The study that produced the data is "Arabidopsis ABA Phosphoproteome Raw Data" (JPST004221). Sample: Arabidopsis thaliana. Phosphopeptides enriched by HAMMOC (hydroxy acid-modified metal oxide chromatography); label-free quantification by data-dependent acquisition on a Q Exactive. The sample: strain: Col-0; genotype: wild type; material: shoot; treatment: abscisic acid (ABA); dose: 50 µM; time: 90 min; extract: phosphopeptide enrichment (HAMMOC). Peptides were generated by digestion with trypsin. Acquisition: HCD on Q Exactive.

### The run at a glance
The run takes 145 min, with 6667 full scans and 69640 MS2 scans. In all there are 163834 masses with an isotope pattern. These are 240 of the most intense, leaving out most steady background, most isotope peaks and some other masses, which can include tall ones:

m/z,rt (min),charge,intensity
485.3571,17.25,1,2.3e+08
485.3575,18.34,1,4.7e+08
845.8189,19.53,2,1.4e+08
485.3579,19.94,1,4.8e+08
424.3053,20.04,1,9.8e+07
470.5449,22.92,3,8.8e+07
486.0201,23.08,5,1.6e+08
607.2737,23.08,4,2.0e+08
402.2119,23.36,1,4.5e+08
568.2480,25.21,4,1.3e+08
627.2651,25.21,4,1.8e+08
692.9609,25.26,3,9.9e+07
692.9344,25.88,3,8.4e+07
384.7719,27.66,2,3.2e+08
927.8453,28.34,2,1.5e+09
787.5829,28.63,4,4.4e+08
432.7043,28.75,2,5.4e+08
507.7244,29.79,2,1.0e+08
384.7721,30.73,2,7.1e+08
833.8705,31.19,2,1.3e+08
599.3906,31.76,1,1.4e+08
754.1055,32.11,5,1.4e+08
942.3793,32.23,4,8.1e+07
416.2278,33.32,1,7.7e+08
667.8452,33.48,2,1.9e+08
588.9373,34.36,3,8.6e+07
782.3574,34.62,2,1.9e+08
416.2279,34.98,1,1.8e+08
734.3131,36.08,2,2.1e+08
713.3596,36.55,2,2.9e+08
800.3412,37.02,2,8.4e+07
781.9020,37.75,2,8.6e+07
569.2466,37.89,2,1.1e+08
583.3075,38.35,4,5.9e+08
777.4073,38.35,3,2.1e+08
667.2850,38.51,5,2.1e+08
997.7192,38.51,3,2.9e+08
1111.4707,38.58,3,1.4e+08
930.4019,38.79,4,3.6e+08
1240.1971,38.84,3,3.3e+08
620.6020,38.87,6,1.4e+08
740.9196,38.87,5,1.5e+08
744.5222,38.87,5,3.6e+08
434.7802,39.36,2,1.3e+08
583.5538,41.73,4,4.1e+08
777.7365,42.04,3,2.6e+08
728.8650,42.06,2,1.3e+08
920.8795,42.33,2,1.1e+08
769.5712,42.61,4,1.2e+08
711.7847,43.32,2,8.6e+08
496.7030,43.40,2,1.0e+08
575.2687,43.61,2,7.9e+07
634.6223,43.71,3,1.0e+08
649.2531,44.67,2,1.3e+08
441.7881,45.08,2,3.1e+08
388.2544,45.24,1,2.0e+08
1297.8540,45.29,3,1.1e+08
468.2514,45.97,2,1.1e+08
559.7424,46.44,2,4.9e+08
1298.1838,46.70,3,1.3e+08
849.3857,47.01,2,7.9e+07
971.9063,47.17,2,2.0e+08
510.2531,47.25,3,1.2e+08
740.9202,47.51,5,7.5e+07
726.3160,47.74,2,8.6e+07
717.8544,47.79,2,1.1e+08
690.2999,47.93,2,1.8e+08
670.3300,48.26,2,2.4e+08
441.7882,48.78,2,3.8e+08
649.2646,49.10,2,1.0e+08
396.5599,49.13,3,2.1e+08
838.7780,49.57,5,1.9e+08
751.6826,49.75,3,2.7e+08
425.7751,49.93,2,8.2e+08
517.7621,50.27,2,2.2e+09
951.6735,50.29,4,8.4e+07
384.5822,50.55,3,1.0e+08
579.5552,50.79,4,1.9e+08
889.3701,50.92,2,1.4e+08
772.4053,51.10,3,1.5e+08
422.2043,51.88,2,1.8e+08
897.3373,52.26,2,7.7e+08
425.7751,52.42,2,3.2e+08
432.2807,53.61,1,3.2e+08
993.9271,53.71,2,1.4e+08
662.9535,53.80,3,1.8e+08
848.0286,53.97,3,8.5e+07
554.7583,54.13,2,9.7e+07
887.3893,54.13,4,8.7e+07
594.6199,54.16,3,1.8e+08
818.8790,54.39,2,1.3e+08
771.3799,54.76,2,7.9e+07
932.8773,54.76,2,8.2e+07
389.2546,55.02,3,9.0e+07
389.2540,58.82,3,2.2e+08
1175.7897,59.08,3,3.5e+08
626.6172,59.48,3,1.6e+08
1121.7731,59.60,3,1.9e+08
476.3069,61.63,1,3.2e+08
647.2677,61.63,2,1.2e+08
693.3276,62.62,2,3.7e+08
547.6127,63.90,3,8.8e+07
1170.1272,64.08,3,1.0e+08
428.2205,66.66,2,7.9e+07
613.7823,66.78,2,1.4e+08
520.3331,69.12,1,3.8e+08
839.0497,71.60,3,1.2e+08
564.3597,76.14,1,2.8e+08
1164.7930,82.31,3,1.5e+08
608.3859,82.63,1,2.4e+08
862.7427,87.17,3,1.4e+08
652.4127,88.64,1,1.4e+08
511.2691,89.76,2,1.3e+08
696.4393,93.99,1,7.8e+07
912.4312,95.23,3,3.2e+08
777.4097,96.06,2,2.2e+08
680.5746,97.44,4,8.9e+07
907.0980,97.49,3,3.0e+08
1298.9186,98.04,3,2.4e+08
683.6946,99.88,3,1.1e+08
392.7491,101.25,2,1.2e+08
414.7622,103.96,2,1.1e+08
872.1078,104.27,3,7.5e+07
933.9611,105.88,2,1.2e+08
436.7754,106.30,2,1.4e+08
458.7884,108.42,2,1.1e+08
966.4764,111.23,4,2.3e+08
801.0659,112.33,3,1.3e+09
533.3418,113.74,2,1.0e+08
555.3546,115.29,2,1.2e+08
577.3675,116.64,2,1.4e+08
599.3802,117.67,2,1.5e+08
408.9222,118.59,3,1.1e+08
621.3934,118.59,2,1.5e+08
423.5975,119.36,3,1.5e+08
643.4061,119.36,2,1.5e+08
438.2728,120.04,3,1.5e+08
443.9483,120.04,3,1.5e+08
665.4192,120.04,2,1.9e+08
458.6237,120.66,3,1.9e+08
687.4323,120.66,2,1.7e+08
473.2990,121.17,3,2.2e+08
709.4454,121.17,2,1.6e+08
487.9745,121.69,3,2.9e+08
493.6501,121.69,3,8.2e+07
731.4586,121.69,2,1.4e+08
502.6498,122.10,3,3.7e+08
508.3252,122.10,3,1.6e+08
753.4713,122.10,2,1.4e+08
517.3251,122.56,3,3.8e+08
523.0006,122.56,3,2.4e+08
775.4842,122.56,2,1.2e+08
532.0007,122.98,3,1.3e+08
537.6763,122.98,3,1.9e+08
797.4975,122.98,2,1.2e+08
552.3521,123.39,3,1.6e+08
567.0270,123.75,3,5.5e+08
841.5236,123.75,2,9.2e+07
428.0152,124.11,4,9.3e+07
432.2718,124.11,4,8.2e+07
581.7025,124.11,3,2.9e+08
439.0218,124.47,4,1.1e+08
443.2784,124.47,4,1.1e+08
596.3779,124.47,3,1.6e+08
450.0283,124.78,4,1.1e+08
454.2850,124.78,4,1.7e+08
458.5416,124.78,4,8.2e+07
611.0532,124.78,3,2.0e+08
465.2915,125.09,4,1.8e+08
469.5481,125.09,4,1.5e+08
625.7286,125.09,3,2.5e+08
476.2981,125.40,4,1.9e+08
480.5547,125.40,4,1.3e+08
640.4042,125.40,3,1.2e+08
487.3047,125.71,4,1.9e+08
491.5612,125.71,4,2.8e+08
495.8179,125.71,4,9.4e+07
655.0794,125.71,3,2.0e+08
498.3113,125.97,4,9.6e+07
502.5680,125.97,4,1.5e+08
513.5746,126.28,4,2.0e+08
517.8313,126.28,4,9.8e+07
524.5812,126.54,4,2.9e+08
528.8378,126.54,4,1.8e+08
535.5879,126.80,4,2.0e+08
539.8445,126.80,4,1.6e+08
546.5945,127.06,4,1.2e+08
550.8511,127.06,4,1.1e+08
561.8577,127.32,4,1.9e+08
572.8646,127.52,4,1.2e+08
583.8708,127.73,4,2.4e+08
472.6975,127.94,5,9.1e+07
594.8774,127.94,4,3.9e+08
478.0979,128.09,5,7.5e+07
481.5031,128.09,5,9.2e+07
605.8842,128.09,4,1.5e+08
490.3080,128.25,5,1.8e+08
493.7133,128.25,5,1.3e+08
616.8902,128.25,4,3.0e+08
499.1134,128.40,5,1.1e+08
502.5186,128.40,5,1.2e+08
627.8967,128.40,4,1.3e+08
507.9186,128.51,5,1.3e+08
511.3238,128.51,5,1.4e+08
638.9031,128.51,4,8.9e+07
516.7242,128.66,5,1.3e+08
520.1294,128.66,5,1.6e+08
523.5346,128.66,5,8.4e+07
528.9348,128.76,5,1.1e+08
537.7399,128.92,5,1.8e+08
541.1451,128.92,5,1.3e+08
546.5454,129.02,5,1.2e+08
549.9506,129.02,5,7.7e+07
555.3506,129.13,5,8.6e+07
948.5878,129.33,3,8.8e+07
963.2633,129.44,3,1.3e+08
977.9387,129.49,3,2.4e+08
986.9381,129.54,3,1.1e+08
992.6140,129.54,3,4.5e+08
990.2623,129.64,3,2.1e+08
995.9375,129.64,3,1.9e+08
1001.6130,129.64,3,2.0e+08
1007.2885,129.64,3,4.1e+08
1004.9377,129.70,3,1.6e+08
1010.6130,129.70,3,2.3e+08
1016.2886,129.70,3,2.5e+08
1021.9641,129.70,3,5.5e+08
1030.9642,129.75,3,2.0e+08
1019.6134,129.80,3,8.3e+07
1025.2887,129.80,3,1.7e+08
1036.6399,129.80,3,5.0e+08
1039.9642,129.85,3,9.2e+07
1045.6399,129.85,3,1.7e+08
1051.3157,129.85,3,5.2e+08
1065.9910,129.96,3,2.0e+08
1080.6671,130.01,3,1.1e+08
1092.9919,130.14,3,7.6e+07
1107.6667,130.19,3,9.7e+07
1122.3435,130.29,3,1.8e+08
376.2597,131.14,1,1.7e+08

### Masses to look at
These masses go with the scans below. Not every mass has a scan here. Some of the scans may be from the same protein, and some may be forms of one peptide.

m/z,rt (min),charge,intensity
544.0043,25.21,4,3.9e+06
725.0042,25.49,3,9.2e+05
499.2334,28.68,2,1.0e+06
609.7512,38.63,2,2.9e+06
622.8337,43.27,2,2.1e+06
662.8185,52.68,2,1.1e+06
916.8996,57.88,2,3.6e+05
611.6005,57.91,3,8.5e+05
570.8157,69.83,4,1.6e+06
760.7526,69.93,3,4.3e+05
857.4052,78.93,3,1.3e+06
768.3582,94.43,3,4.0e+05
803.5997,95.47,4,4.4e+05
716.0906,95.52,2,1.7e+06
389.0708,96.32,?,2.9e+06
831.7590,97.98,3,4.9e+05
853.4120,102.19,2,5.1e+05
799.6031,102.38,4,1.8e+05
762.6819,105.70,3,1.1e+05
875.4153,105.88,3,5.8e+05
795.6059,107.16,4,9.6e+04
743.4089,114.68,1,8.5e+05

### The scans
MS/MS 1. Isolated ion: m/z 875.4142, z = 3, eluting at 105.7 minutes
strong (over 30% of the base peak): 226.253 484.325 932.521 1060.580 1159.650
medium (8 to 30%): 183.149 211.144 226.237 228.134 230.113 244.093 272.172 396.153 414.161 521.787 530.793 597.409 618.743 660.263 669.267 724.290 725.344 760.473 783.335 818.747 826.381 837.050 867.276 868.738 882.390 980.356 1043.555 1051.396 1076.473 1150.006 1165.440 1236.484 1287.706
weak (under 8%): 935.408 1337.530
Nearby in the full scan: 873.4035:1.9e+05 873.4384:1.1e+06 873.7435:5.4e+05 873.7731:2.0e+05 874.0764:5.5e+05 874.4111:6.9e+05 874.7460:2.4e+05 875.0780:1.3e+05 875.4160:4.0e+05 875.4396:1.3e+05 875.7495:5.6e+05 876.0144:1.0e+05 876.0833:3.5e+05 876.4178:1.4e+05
Best hit: AGDST(+79.97)PEELANATQVQGDYLPIVR
Confidence: 60%
Next best: AGDS(+79.97)TPEELANATQVQGDYLPIVR, 35%
Too few site-determining ions to place the modification firmly.
Labelled peaks, taking the likeliest candidate: y8+ at 932.521, y9+ at 1060.580, y4+ at 484.325, y10+ at 1159.650, y6+ at 760.473, y5+ at 597.409, b9+ at 980.356, int LP-CO at 183.149, int LP at 211.144, b12+ at 1236.484, b8+ at 867.276, b11+ at 1165.440, int TQ at 230.113, int QV at 228.134, b5-H3PO4+ at 414.161, y9-NH3+ at 1043.555, b10+ at 1051.396, y11+ at 1287.706, y9-H2O++ at 521.787, y9++ at 530.793, b3+ at 244.093, b9-H3PO4+ at 882.390, b13+ at 1337.530

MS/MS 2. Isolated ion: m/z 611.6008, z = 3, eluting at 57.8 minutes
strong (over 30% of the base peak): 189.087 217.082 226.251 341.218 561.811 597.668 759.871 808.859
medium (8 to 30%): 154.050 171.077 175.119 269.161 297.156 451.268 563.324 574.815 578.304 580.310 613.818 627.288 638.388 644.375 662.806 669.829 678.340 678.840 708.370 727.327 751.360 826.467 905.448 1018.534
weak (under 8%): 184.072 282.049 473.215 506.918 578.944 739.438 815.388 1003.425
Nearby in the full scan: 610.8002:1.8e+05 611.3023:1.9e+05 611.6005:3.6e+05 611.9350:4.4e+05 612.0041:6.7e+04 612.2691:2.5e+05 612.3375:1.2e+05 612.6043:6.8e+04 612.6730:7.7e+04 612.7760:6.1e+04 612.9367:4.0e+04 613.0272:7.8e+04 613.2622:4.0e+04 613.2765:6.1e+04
Best hit: SEYEAHLS(+79.97)QQEYIR
Confidence: 99%
Labelled peaks: y12-H3PO4++ at 759.871, a2+ at 189.087, y12++ at 808.859, b2+ at 217.082, y8-H3PO4+ at 1018.534, y10-H3PO4++ at 613.818, y1+ at 175.119, y11-H3PO4++ isotope at 678.840, y11++ at 727.327, y9-H3PO4++ at 578.304, y11-H3PO4++ at 678.340, y10++ at 662.806, y7-H3PO4+ at 905.448, y4+ at 580.310, y3+ at 451.268, y9++ at 627.288, y5+ at 708.370, y7+ at 1003.425, precursor-H3PO4+++ at 578.944

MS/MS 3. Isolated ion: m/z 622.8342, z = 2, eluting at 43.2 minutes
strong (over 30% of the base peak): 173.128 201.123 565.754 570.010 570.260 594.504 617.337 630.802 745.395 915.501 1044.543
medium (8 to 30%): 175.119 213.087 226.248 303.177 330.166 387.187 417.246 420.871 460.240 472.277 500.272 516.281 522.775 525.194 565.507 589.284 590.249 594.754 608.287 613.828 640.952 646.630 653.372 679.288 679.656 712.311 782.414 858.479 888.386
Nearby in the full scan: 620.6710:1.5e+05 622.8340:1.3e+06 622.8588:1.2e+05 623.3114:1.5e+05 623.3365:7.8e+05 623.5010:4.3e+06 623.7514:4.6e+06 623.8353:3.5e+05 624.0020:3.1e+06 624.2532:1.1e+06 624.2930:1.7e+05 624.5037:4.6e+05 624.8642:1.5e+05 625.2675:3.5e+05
Best hit: SLEGLQTNVQR
Confidence: 99%
Labelled peaks: a2+ at 173.128, y6+ at 745.395, y8+ at 915.501, b2+ at 201.123, y9+ at 1044.543, y5+ at 617.337, y1+ at 175.119, y9++ at 522.775, y7+ at 858.479, b4+ at 387.187, y2+ at 303.177, precursor-H2O++ at 613.828, b3+ at 330.166, a5+ at 472.277, b5+ at 500.272

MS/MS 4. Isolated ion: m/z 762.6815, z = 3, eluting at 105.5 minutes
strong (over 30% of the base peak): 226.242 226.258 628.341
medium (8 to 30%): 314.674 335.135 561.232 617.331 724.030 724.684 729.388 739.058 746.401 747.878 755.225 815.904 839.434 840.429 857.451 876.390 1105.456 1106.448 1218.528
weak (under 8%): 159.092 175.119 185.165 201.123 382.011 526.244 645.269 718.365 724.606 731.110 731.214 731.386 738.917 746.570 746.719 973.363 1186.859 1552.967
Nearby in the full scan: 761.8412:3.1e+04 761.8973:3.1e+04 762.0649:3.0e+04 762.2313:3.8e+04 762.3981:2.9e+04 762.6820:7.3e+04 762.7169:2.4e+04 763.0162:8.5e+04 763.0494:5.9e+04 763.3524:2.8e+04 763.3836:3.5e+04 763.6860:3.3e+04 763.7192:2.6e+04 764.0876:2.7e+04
Best hit: (-17.03)-QPGS(+79.97)PETNVDDLLQTPPATSR
Confidence: 90%
Labelled peaks: y6+ at 628.341, y7+ at 729.388, y8+ at 857.451, y6++ at 314.674, b6-H3PO4+ at 561.232, y8-NH3+ at 840.429, b4-H3PO4+ at 335.135, y8-H2O+ at 839.434, b11-H3PO4+ at 1105.456, b12-H3PO4+ at 1218.528, b9+ at 973.363, y1+ at 175.119

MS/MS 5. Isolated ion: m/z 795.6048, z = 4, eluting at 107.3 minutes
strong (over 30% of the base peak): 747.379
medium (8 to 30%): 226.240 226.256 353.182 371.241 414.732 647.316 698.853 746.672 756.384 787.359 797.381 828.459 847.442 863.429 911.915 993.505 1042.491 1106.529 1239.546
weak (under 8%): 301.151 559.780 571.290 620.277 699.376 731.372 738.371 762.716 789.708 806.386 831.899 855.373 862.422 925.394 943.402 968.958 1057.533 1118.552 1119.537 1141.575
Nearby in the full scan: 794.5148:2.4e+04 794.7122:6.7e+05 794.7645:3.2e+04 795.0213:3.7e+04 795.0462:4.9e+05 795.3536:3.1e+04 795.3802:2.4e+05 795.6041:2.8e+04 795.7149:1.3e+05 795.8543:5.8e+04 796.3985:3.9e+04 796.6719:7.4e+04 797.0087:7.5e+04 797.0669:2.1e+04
Best hit: S(+79.97)RNTFVGTPC(+57.02)WMAPEVMQQLHGYDFK
Confidence: 30%
Next best: SRNTFVGT(+79.97)PC(+57.02)WMAPEVMQQLHGYDFK, 15%; SRNT(+79.97)FVGTPC(+57.02)WMAPEVMQQLHGYDFK, 10%
Too few site-determining ions to place the modification firmly.
Labelled peaks, taking the likeliest candidate: y14++ at 831.899, b8-H2O+ at 925.394, y7-NH3+ at 862.422, b8+ at 943.402

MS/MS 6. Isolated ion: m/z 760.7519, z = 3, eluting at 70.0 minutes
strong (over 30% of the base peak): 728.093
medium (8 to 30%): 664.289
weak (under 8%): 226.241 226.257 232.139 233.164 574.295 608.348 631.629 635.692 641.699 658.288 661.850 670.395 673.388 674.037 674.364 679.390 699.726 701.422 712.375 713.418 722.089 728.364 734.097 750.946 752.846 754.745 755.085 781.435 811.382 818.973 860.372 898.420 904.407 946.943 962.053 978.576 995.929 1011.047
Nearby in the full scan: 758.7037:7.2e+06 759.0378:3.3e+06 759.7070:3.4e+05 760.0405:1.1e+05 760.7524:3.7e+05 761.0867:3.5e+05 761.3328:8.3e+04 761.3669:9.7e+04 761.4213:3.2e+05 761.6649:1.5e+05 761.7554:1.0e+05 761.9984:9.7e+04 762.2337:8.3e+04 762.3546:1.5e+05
Best hit: IFPRPTS(+79.97)GPLRPVVHGQTLK
Confidence: 50%
Next best: IFPRPT(+79.97)SGPLRPVVHGQTLK, 10%
Too few site-determining ions to place the modification firmly.
Labelled peaks, taking the likeliest candidate: precursor-H3PO4+++ at 728.093, y13++ at 701.422, precursor-NH3+++ at 755.085, b7-H3PO4+ at 781.435, b18-H3PO4++ at 962.053, y9+ at 978.576, precursor-H2O+++ at 754.745, b18++ at 1011.047, y18+++ at 674.037, b15-H3PO4++ at 818.973, a2+ at 233.164

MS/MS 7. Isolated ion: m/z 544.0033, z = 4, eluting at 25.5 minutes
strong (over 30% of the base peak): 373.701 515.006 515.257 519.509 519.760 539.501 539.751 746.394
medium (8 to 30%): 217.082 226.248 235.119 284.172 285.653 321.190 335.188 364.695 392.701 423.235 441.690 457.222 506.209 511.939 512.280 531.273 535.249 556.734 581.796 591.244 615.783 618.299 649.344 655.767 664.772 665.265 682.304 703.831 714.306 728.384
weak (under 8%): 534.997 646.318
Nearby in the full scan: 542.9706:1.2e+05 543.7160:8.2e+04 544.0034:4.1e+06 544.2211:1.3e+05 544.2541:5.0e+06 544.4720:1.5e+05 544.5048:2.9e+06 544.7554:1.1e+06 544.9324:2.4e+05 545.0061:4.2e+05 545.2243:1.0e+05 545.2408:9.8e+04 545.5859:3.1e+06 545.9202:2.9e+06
Best hit: TKRDS(+79.97)VDETSEVPHVEHK
Confidence: 75%
Next best: T(+79.97)KRDSVDETSEVPHVEHK, 20%
Too few site-determining ions to place the modification firmly.
Labelled peaks, taking the likeliest candidate: precursor-NH3++++ at 539.751, precursor-H2O++++ at 539.501, precursor-H3PO4++++ isotope at 519.760, precursor-H3PO4++++ at 519.509, y6+ at 746.394, y6++ at 373.701, b7++ at 441.690, b6-H3PO4++ at 335.188, b11++ at 664.772, b7-H3PO4++ at 392.701, y10++ at 581.796, y4+ at 512.280, y6-H2O++ at 364.695, int SE at 217.082, b11-H2O++ at 655.767, y12++ at 703.831, y6-H2O+ at 728.384, y9++ at 531.273, b11-H3PO4++ at 615.783, b8++ at 506.209, b8-H3PO4++ at 457.222, y5+ at 649.344, y2+ at 284.172, y7++ at 423.235, b10-H2O++ at 591.244, b12++ at 714.306, b9++ at 556.734, int PH at 235.119, b5-H3PO4++ at 285.653, y11++ at 646.318

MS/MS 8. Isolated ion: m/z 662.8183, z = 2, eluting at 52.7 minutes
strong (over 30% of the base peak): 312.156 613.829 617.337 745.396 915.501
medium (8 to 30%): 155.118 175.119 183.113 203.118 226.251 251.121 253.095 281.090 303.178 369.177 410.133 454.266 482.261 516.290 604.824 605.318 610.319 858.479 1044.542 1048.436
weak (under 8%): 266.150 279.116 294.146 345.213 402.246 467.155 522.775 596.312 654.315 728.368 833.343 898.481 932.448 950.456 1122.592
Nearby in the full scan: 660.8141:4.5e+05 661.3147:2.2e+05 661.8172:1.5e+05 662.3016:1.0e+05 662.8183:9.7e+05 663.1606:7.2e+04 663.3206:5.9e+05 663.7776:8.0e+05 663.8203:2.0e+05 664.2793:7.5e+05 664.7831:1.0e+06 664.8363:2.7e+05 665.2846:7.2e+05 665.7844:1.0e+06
Compared with scan 3, the neutral mass is about 79.97 Da heavier. Recurring here: that scan's y1+, y2+, y5+, y6+, y7+, y8+, y9+ and y9++. Shifted by that mass: scan 3's b2+ to 281.090, b3+ to 410.133, b4+ to 467.155.
Best hit: S(+79.97)LEGLQTNVQR
Confidence: 99%
Labelled peaks: precursor-H3PO4++ at 613.829, y8+ at 915.501, y6+ at 745.396, y5+ at 617.337, b3-H3PO4+ at 312.156, b4-H3PO4+ at 369.177, y9+ at 1044.542, y7+ at 858.479, b5-H3PO4+ at 482.261, y4+ at 516.290, y1+ at 175.119, b2-H3PO4+ at 183.113, y2+ at 303.178, b3+ at 410.133, b2+ at 281.090, a2+ at 253.095, b6-H3PO4+ at 610.319, y3+ at 402.246, y9++ at 522.775, y6-NH3+ at 728.368, b4+ at 467.155, y8-NH3+ at 898.481

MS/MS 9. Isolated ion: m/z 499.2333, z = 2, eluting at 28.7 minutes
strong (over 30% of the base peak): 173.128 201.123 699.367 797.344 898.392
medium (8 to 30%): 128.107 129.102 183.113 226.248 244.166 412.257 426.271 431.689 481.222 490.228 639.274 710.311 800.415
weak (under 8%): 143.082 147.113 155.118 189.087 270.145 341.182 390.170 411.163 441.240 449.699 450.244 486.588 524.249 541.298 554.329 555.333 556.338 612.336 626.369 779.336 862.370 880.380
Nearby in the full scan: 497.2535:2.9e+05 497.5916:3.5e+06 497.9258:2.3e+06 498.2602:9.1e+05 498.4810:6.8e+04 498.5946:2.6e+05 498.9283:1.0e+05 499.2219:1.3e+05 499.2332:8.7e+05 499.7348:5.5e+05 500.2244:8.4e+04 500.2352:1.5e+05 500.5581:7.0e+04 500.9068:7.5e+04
Best hit: VTSADLS(+79.97)PK
Confidence: 99%
Labelled peaks: y7+ at 797.344, a2+ at 173.128, y7-H3PO4+ at 699.367, b2+ at 201.123, y8+ at 898.392, y8-H3PO4+ at 800.415, y6+ at 710.311, y5+ at 639.274, b2-H2O+ at 183.113, y2+ at 244.166, y4-H3PO4+ at 426.271, y1-H2O+ at 129.102, precursor-H2O++ at 490.228, b3-H2O+ at 270.145, y6-H3PO4+ at 612.336, y8++ at 449.699, y5-H3PO4+ at 541.298, y4+ at 524.249, y3+ at 411.163, b4-H2O+ at 341.182, int TS at 189.087, y1+ at 147.113, precursor-H3PO4++ at 450.244, y7-H2O+ at 779.336, y8-H2O+ at 880.380, y7-H2O++ at 390.170

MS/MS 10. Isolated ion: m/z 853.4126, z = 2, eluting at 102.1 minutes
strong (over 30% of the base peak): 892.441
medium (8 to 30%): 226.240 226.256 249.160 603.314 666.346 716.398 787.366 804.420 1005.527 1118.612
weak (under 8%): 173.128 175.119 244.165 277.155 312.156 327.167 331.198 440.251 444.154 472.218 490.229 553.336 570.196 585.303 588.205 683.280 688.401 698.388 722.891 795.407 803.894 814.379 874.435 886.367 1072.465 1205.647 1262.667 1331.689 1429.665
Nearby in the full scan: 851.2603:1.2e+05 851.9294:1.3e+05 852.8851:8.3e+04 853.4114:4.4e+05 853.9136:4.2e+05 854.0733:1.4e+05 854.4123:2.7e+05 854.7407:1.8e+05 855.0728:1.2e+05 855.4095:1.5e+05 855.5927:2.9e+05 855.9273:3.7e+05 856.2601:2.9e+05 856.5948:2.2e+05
Best hit: YLS(+79.97)GSIIPESTFSPK
Confidence: 99%
Labelled peaks: y8+ at 892.441, b7-H3PO4+ at 716.398, y9+ at 1005.527, precursor-H3PO4++ at 804.420, a2+ at 249.160, y10+ at 1118.612, y6+ at 666.346, y2+ at 244.165, b2+ at 277.155, b5-H3PO4+ at 490.229, y12+ at 1262.667, b7+ at 814.379, y3+ at 331.198, y13+ at 1429.665, b6-H2O+ at 683.280, y8-H2O+ at 874.435, b5-H2O+ at 570.196, b5+ at 588.205, y11+ at 1205.647, y13-H3PO4+ at 1331.689, b3+ at 444.154, y14-H3PO4++ at 722.891

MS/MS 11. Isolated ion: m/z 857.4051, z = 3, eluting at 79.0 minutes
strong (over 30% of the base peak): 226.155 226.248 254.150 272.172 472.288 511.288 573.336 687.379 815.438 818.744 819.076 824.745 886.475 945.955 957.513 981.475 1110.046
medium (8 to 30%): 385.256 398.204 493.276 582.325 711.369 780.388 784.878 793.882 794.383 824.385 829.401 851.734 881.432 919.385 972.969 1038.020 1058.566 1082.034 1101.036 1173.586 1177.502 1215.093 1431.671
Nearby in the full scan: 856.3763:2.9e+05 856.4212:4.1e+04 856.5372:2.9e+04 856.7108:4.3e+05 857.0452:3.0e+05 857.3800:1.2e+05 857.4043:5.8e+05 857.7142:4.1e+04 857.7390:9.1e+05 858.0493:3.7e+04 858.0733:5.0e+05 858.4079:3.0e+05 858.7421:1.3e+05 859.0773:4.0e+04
Best hit: AS(+79.97)IGSLAETTKEEDTAAQNTSLPR
Confidence: 70%
Next best: ASIGS(+79.97)LAETTKEEDTAAQNTSLPR, 25%
Too few site-determining ions to place the modification firmly.
Labelled peaks, taking the likeliest candidate: y2+ at 272.172, y8+ at 886.475, precursor-H3PO4+++ at 824.745, y7+ at 815.438, y6+ at 687.379, y18++ at 981.475, y21++ at 1110.046, b6-H3PO4+ at 511.288, y9+ at 957.513, y5+ at 573.336, y17++ at 945.955, y4+ at 472.288, b3-H3PO4+ at 254.150, y19++ at 1038.020, b7-H3PO4+ at 582.325, b16-H3PO4++ isotope at 794.383, y11+ at 1173.586, b17-H3PO4++ at 829.401, b16-H3PO4++ at 793.882, y3+ at 385.256, y10+ at 1058.566, b8-H3PO4+ at 711.369, b22-H3PO4++ at 1101.036, y14++ at 780.388, y18-NH3++ at 972.969, y16++ at 881.432, precursor-NH3+++ at 851.734, y13+ at 1431.671, b5-H3PO4+ at 398.204

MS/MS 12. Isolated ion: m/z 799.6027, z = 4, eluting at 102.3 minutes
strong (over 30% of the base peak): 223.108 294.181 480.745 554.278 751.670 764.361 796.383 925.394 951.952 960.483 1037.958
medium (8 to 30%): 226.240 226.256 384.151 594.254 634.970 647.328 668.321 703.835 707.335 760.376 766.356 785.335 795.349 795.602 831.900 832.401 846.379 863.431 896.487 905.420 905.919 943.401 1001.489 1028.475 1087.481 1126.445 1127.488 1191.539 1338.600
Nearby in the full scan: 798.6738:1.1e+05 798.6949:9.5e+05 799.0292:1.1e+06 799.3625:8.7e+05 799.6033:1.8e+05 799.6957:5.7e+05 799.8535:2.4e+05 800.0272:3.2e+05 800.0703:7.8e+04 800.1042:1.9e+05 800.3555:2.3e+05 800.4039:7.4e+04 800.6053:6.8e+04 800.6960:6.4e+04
Best hit: S(+79.97)RNTFVGTPC(+57.02)WM(+15.99)APEVMQQLHGYDFK
Confidence: 55%
Next best: SRNT(+79.97)FVGTPC(+57.02)WM(+15.99)APEVMQQLHGYDFK, 35%
Too few site-determining ions to place the modification firmly.
Labelled peaks, taking the likeliest candidate: y13++ at 796.383, y18+++ at 751.670, b8-H2O+ at 925.394, y2+ at 294.181, y14++ isotope at 832.401, y14++ at 831.900, precursor-NH3++++ isotope at 795.602, b6+ at 785.335, y15++ isotope at 905.919, precursor-NH3++++ at 795.349, y6+ at 766.356, b8+ at 943.401, y15++ at 905.420

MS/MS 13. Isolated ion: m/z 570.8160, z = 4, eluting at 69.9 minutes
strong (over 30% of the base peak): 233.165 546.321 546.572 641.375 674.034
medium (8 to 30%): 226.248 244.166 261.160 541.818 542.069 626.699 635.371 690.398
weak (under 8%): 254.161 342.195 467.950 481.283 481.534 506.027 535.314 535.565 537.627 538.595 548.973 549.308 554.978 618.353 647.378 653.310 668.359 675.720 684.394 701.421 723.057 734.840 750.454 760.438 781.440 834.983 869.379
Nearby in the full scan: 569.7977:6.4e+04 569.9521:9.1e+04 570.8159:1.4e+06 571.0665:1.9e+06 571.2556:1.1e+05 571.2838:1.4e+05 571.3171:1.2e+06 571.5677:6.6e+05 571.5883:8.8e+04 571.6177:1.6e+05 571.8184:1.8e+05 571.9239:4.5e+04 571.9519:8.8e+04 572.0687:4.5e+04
Best hit: IFPRPTS(+79.97)GPLRPVVHGQTLK
Confidence: 65%
Next best: IFPRPT(+79.97)SGPLRPVVHGQTLK, 25%
Too few site-determining ions to place the modification firmly.
Labelled peaks, taking the likeliest candidate: y18+++ at 674.034, y5+ at 546.321, a2+ at 233.165, b2+ at 261.160, y19+++ at 723.057, y9-NH3++ at 481.283, y13++ at 701.421, y6++ at 342.195, y13+++ at 467.950, b14-H3PO4++ at 750.454, y16-H3PO4++ at 834.983, b7-H3PO4+ at 781.440

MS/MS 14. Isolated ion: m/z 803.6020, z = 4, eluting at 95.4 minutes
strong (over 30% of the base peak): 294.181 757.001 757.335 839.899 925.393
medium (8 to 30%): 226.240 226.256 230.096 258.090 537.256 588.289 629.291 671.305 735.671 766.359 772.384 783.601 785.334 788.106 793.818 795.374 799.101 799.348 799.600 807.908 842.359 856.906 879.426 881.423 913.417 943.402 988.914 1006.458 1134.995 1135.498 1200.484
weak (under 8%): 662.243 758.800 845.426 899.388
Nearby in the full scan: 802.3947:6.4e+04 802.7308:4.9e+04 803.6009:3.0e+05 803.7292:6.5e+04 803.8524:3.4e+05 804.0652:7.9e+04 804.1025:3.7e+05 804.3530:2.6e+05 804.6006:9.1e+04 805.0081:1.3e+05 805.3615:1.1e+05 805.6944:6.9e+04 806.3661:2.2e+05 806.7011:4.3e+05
Best hit: SRNT(+79.97)FVGTPC(+57.02)WM(+15.99)APEVM(+15.99)QQLHGYDFK
Confidence: 55%
Next best: S(+79.97)RNTFVGTPC(+57.02)WM(+15.99)APEVM(+15.99)QQLHGYDFK, 35%
Too few site-determining ions to place the modification firmly.
Labelled peaks, taking the likeliest candidate: a6+ at 757.335, b8-H2O+ at 925.393, y18+++ at 757.001, y14++ at 839.899, y2+ at 294.181, precursor-NH3++++ isotope at 799.600, y15++ at 913.417, b6+ at 785.334, b8+ at 943.402, y16++ at 1006.458, precursor-NH3++++ at 799.348, b10+ at 1200.484, y18++ isotope at 1135.498, y6+ at 766.359, y5+ at 629.291, int PC(+57.02) at 258.090, b5-H3PO4+ at 588.289, b7+ at 842.359, precursor-H2O++++ at 799.101, b13-H2O++ at 793.818, y15-CH4SO++ at 881.423, int PC(+57.02)-CO at 230.096, y18++ at 1134.995, y13-H2O++ at 795.374, y16+++ at 671.305, b12-NH3++ at 758.800, b8-H3PO4+ at 845.426, int PC(+57.02)WM(+15.99)A at 662.243

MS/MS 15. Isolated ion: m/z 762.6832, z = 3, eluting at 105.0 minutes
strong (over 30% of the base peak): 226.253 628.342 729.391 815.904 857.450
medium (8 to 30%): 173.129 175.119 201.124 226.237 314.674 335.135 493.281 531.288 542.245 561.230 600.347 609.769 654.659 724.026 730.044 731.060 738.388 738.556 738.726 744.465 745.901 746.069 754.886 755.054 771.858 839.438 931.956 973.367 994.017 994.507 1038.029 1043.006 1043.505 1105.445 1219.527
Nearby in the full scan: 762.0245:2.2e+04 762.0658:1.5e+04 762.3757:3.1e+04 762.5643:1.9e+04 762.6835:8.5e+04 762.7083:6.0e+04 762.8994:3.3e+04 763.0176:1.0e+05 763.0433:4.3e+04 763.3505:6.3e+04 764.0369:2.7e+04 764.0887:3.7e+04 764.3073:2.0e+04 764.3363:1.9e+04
Same precursor as scan 4 and at about the same time. Recurring here: that scan's b9+, y1+, y6+, y6++, y7+ and y8+.
Best hit: (-17.03)-QPGS(+79.97)PETNVDDLLQTPPATSR
Confidence: 90%
Labelled peaks: y6+ at 628.342, y8+ at 857.450, y7+ at 729.391, y6++ at 314.674, b11-H3PO4+ at 1105.445, b6-H3PO4+ at 561.230, y8-H2O+ at 839.438, b9+ at 973.367, y5+ at 531.288, y14-H2O++ at 754.886, b4-H3PO4+ at 335.135, y1+ at 175.119

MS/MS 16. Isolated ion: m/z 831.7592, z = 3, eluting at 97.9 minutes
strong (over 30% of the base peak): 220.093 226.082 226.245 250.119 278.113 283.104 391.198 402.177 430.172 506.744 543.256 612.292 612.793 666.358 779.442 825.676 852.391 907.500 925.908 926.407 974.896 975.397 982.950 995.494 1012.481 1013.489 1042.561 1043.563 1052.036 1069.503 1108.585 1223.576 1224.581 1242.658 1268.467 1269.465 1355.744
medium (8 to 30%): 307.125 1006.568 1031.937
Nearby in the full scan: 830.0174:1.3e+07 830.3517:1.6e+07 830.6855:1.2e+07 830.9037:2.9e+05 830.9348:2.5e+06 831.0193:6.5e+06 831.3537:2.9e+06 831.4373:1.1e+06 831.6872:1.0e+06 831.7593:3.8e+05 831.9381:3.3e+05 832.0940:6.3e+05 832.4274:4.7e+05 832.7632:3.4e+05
Best hit: NYLLLAC(+57.02)HASNETVQLYQLSR
Confidence: 90%
Labelled peaks: y7+ at 907.500, b3+ at 391.198, a2+ at 250.119, y5+ at 666.358, b2+ at 278.113, y6+ at 779.442, y19++ at 1108.585, y18++ at 1052.036, y17++ at 995.494, y8+ at 1006.568

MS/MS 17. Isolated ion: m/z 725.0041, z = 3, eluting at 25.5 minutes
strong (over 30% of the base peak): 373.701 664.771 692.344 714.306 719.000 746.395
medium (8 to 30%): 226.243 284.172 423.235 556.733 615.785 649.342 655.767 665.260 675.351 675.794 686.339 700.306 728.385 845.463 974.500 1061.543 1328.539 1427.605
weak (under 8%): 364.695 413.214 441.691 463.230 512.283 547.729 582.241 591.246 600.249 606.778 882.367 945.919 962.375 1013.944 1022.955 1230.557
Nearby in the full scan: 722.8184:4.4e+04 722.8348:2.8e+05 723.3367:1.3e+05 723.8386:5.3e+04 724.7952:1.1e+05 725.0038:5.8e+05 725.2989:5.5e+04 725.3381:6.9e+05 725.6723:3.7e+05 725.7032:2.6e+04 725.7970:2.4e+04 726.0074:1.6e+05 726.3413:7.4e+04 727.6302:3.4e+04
Best hit: TKRDS(+79.97)VDETSEVPHVEHK
Confidence: 75%
Next best: T(+79.97)KRDSVDETSEVPHVEHK, 25%
Too few site-determining ions to place the modification firmly.
Labelled peaks, taking the likeliest candidate: y6+ at 746.395, precursor-H3PO4+++ at 692.344, precursor-H2O+++ at 719.000, y6++ at 373.701, b12++ at 714.306, b11++ at 664.771, b11-H2O++ at 655.767, b12+ at 1427.605, b11-H3PO4++ at 615.785, y2+ at 284.172, b11+ at 1328.539, y7+ at 845.463, y8+ at 974.500, y9+ at 1061.543, y6-H2O+ at 728.385, b9++ at 556.733, y7++ at 423.235, y5+ at 649.342, b17++ at 1013.944, b10-H2O++ at 591.246, b9-H2O++ at 547.729, y3+ at 413.214, y6-H2O++ at 364.695, b11-H3PO4+ at 1230.557, int EVPH at 463.230, y4+ at 512.283, b7+ at 882.367, b7++ at 441.691, b10++ at 600.249

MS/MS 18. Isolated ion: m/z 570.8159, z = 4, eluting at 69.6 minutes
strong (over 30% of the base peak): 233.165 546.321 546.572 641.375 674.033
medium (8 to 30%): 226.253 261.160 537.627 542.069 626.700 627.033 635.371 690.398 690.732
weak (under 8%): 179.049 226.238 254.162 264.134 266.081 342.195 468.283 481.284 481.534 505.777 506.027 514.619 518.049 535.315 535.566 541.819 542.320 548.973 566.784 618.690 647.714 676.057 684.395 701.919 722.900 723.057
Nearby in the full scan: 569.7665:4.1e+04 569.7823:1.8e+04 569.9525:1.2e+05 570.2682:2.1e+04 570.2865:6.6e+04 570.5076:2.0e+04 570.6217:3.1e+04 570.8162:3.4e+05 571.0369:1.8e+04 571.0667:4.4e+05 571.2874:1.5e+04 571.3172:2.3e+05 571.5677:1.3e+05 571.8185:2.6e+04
Best hit: IFPRPTS(+79.97)GPLRPVVHGQTLK
Confidence: 45%
Next best: IFPRPT(+79.97)SGPLRPVVHGQTLK, 15%
Too few site-determining ions to place the modification firmly.
Labelled peaks, taking the likeliest candidate: y18+++ at 674.033, y5+ at 546.321, a2+ at 233.165, b2+ at 261.160, y19+++ at 723.057, y18++++ isotope at 506.027, y6++ at 342.195, y18++++ at 505.777

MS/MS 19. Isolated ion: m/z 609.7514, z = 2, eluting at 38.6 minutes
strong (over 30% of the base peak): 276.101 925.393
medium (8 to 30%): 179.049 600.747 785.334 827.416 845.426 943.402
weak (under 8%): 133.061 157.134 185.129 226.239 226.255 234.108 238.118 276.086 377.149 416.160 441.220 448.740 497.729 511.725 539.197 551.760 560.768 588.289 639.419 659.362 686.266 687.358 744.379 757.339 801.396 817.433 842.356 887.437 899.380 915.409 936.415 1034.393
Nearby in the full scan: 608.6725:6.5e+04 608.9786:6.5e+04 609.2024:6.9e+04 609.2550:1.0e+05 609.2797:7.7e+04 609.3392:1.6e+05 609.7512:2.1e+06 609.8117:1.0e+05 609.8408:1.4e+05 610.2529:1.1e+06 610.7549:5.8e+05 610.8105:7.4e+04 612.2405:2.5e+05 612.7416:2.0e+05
Best hit: S(+79.97)RNTFVGTPC(+57.02)
Confidence: 60%
Next best: SRNT(+79.97)FVGTPC(+57.02), 35%
Too few site-determining ions to place the modification firmly.
Labelled peaks, taking the likeliest candidate: y2+ at 276.101, b8-H2O+ at 925.393, precursor-H2O++ at 600.747, y1+ at 179.049, b6+ at 785.334, b8+ at 943.402, b8-H3PO4+ at 845.426, b5-H3PO4+ at 588.289, y4-H2O+ at 416.160, b4-H3PO4+ at 441.220, b7+ at 842.356, a6+ at 757.339, y3+ at 377.149, b6-H3PO4+ at 687.358, b4+ at 539.197, b9-H2O++ at 511.725, b7-H3PO4+ at 744.379, precursor-H3PO4++ at 560.768, a8+ at 915.409, b5+ at 686.266

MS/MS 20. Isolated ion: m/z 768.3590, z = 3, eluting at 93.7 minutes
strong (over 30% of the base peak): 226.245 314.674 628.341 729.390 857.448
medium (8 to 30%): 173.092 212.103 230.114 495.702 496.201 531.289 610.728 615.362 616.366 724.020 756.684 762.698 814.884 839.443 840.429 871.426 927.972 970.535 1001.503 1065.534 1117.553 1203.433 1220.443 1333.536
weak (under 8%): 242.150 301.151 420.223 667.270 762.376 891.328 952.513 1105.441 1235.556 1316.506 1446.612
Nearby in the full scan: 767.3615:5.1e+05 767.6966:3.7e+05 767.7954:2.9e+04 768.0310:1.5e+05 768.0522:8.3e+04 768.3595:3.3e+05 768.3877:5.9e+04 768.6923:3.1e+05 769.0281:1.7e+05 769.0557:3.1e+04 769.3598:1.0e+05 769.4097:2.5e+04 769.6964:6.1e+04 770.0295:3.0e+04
Compared with scan 15, the neutral mass is about 17.03 Da heavier. Recurring here: that scan's y5+, y6+, y6++, y7+ and y8+.
Best hit: QPGS(+79.97)PETNVDDLLQTPPATSR
Confidence: 85%
Next best: QPGSPET(+79.97)NVDDLLQTPPATSR, 5%
Too few site-determining ions to place the modification firmly.
Labelled peaks, taking the likeliest candidate: y6+ at 628.341, y7+ at 729.390, y8+ at 857.448, y6++ at 314.674, b11+ at 1220.443, y5+ at 531.289, y8-H2O+ at 839.443, int QT-H2O at 212.103, y8-NH3+ at 840.429, b12+ at 1333.536, int QT at 230.114, y9+ at 970.535, b11-NH3+ at 1203.433, int AT at 173.092, int LQ at 242.150, y8-H2O++ at 420.223, b13+ at 1446.612, b8+ at 891.328, b12-NH3+ at 1316.506, y9-H2O+ at 952.513, b10+ at 1105.441, b12-H3PO4+ at 1235.556

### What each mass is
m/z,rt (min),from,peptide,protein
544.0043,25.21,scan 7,TKRDS(+79.97)VDETSEVPHVEHK (site uncertain),Protein kinase domain-containing protein (A0A384KAM9)
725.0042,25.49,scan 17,TKRDS(+79.97)VDETSEVPHVEHK (site uncertain),Protein kinase domain-containing protein (A0A384KAM9)
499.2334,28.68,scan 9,VTSADLS(+79.97)PK,Protein kinase domain-containing protein (A0A384KAM9)
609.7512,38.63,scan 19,S(+79.97)RNTFVGTPC(+57.02) (site uncertain),Protein kinase domain-containing protein (A0A384KAM9)
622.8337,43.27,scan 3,SLEGLQTNVQR,RPL13B
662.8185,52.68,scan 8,S(+79.97)LEGLQTNVQR,RPL13B
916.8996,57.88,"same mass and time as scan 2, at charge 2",SEYEAHLS(+79.97)QQEYIR,Protein kinase domain-containing protein (A0A384KAM9)
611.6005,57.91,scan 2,SEYEAHLS(+79.97)QQEYIR,Protein kinase domain-containing protein (A0A384KAM9)
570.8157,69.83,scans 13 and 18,IFPRPTS(+79.97)GPLRPVVHGQTLK (site uncertain),RPL13B (or a close relative)
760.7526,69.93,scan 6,IFPRPTS(+79.97)GPLRPVVHGQTLK (only a guess),"RPL13B (or a close relative), if the peptide is right"
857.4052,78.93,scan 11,AS(+79.97)IGSLAETTKEEDTAAQNTSLPR (site uncertain),Protein kinase domain-containing protein (A0A384KAM9)
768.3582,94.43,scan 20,QPGS(+79.97)PETNVDDLLQTPPATSR (site uncertain),Protein kinase domain-containing protein (A0A384KAM9)
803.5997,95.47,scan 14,SRNT(+79.97)FVGTPC(+57.02)WM(+15.99)APEVM(+15.99)QQLHGYDFK (site uncertain),Protein kinase domain-containing protein (A0A384KAM9)
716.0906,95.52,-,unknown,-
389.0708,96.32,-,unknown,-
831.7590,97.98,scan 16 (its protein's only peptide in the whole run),NYLLLAC(+57.02)HASNETVQLYQLSR,MPC1 (rests on one peptide)
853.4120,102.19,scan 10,YLS(+79.97)GSIIPESTFSPK,Protein kinase domain-containing protein (A0A384KAM9)
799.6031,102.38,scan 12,S(+79.97)RNTFVGTPC(+57.02)WM(+15.99)APEVMQQLHGYDFK (site uncertain),Protein kinase domain-containing protein (A0A384KAM9)
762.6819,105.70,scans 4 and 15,(-17.03)-QPGS(+79.97)PETNVDDLLQTPPATSR,Protein kinase domain-containing protein (A0A384KAM9)
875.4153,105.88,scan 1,AGDST(+79.97)PEELANATQVQGDYLPIVR (site uncertain),RPL13B
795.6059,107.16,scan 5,S(+79.97)RNTFVGTPC(+57.02)WMAPEVMQQLHGYDFK (only a guess),"Protein kinase domain-containing protein (A0A384KAM9), if the peptide is right"
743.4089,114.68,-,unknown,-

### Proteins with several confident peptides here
- Scans 1, 3, 8 and 13: 3 peptides of Large ribosomal subunit protein eL13z (RPL13B, P41127). These scans cover residues 44-63, 104-114 and 134-157 of its 206 residues. 1 of the peptides could also come from a close relative. Scans 6 and 18 may belong here too.
- Scans 2, 4, 7, 9, 10, 11, 12, 14, 15, 17, 19 and 20: 8 peptides of Protein kinase domain-containing protein (At5g14720, A0A384KAM9). These scans cover residues 173-198, 317-330, 447-470, 479-493, 521-538, 543-551 and 610-630 of its 674 residues. Scan 5 may belong here too.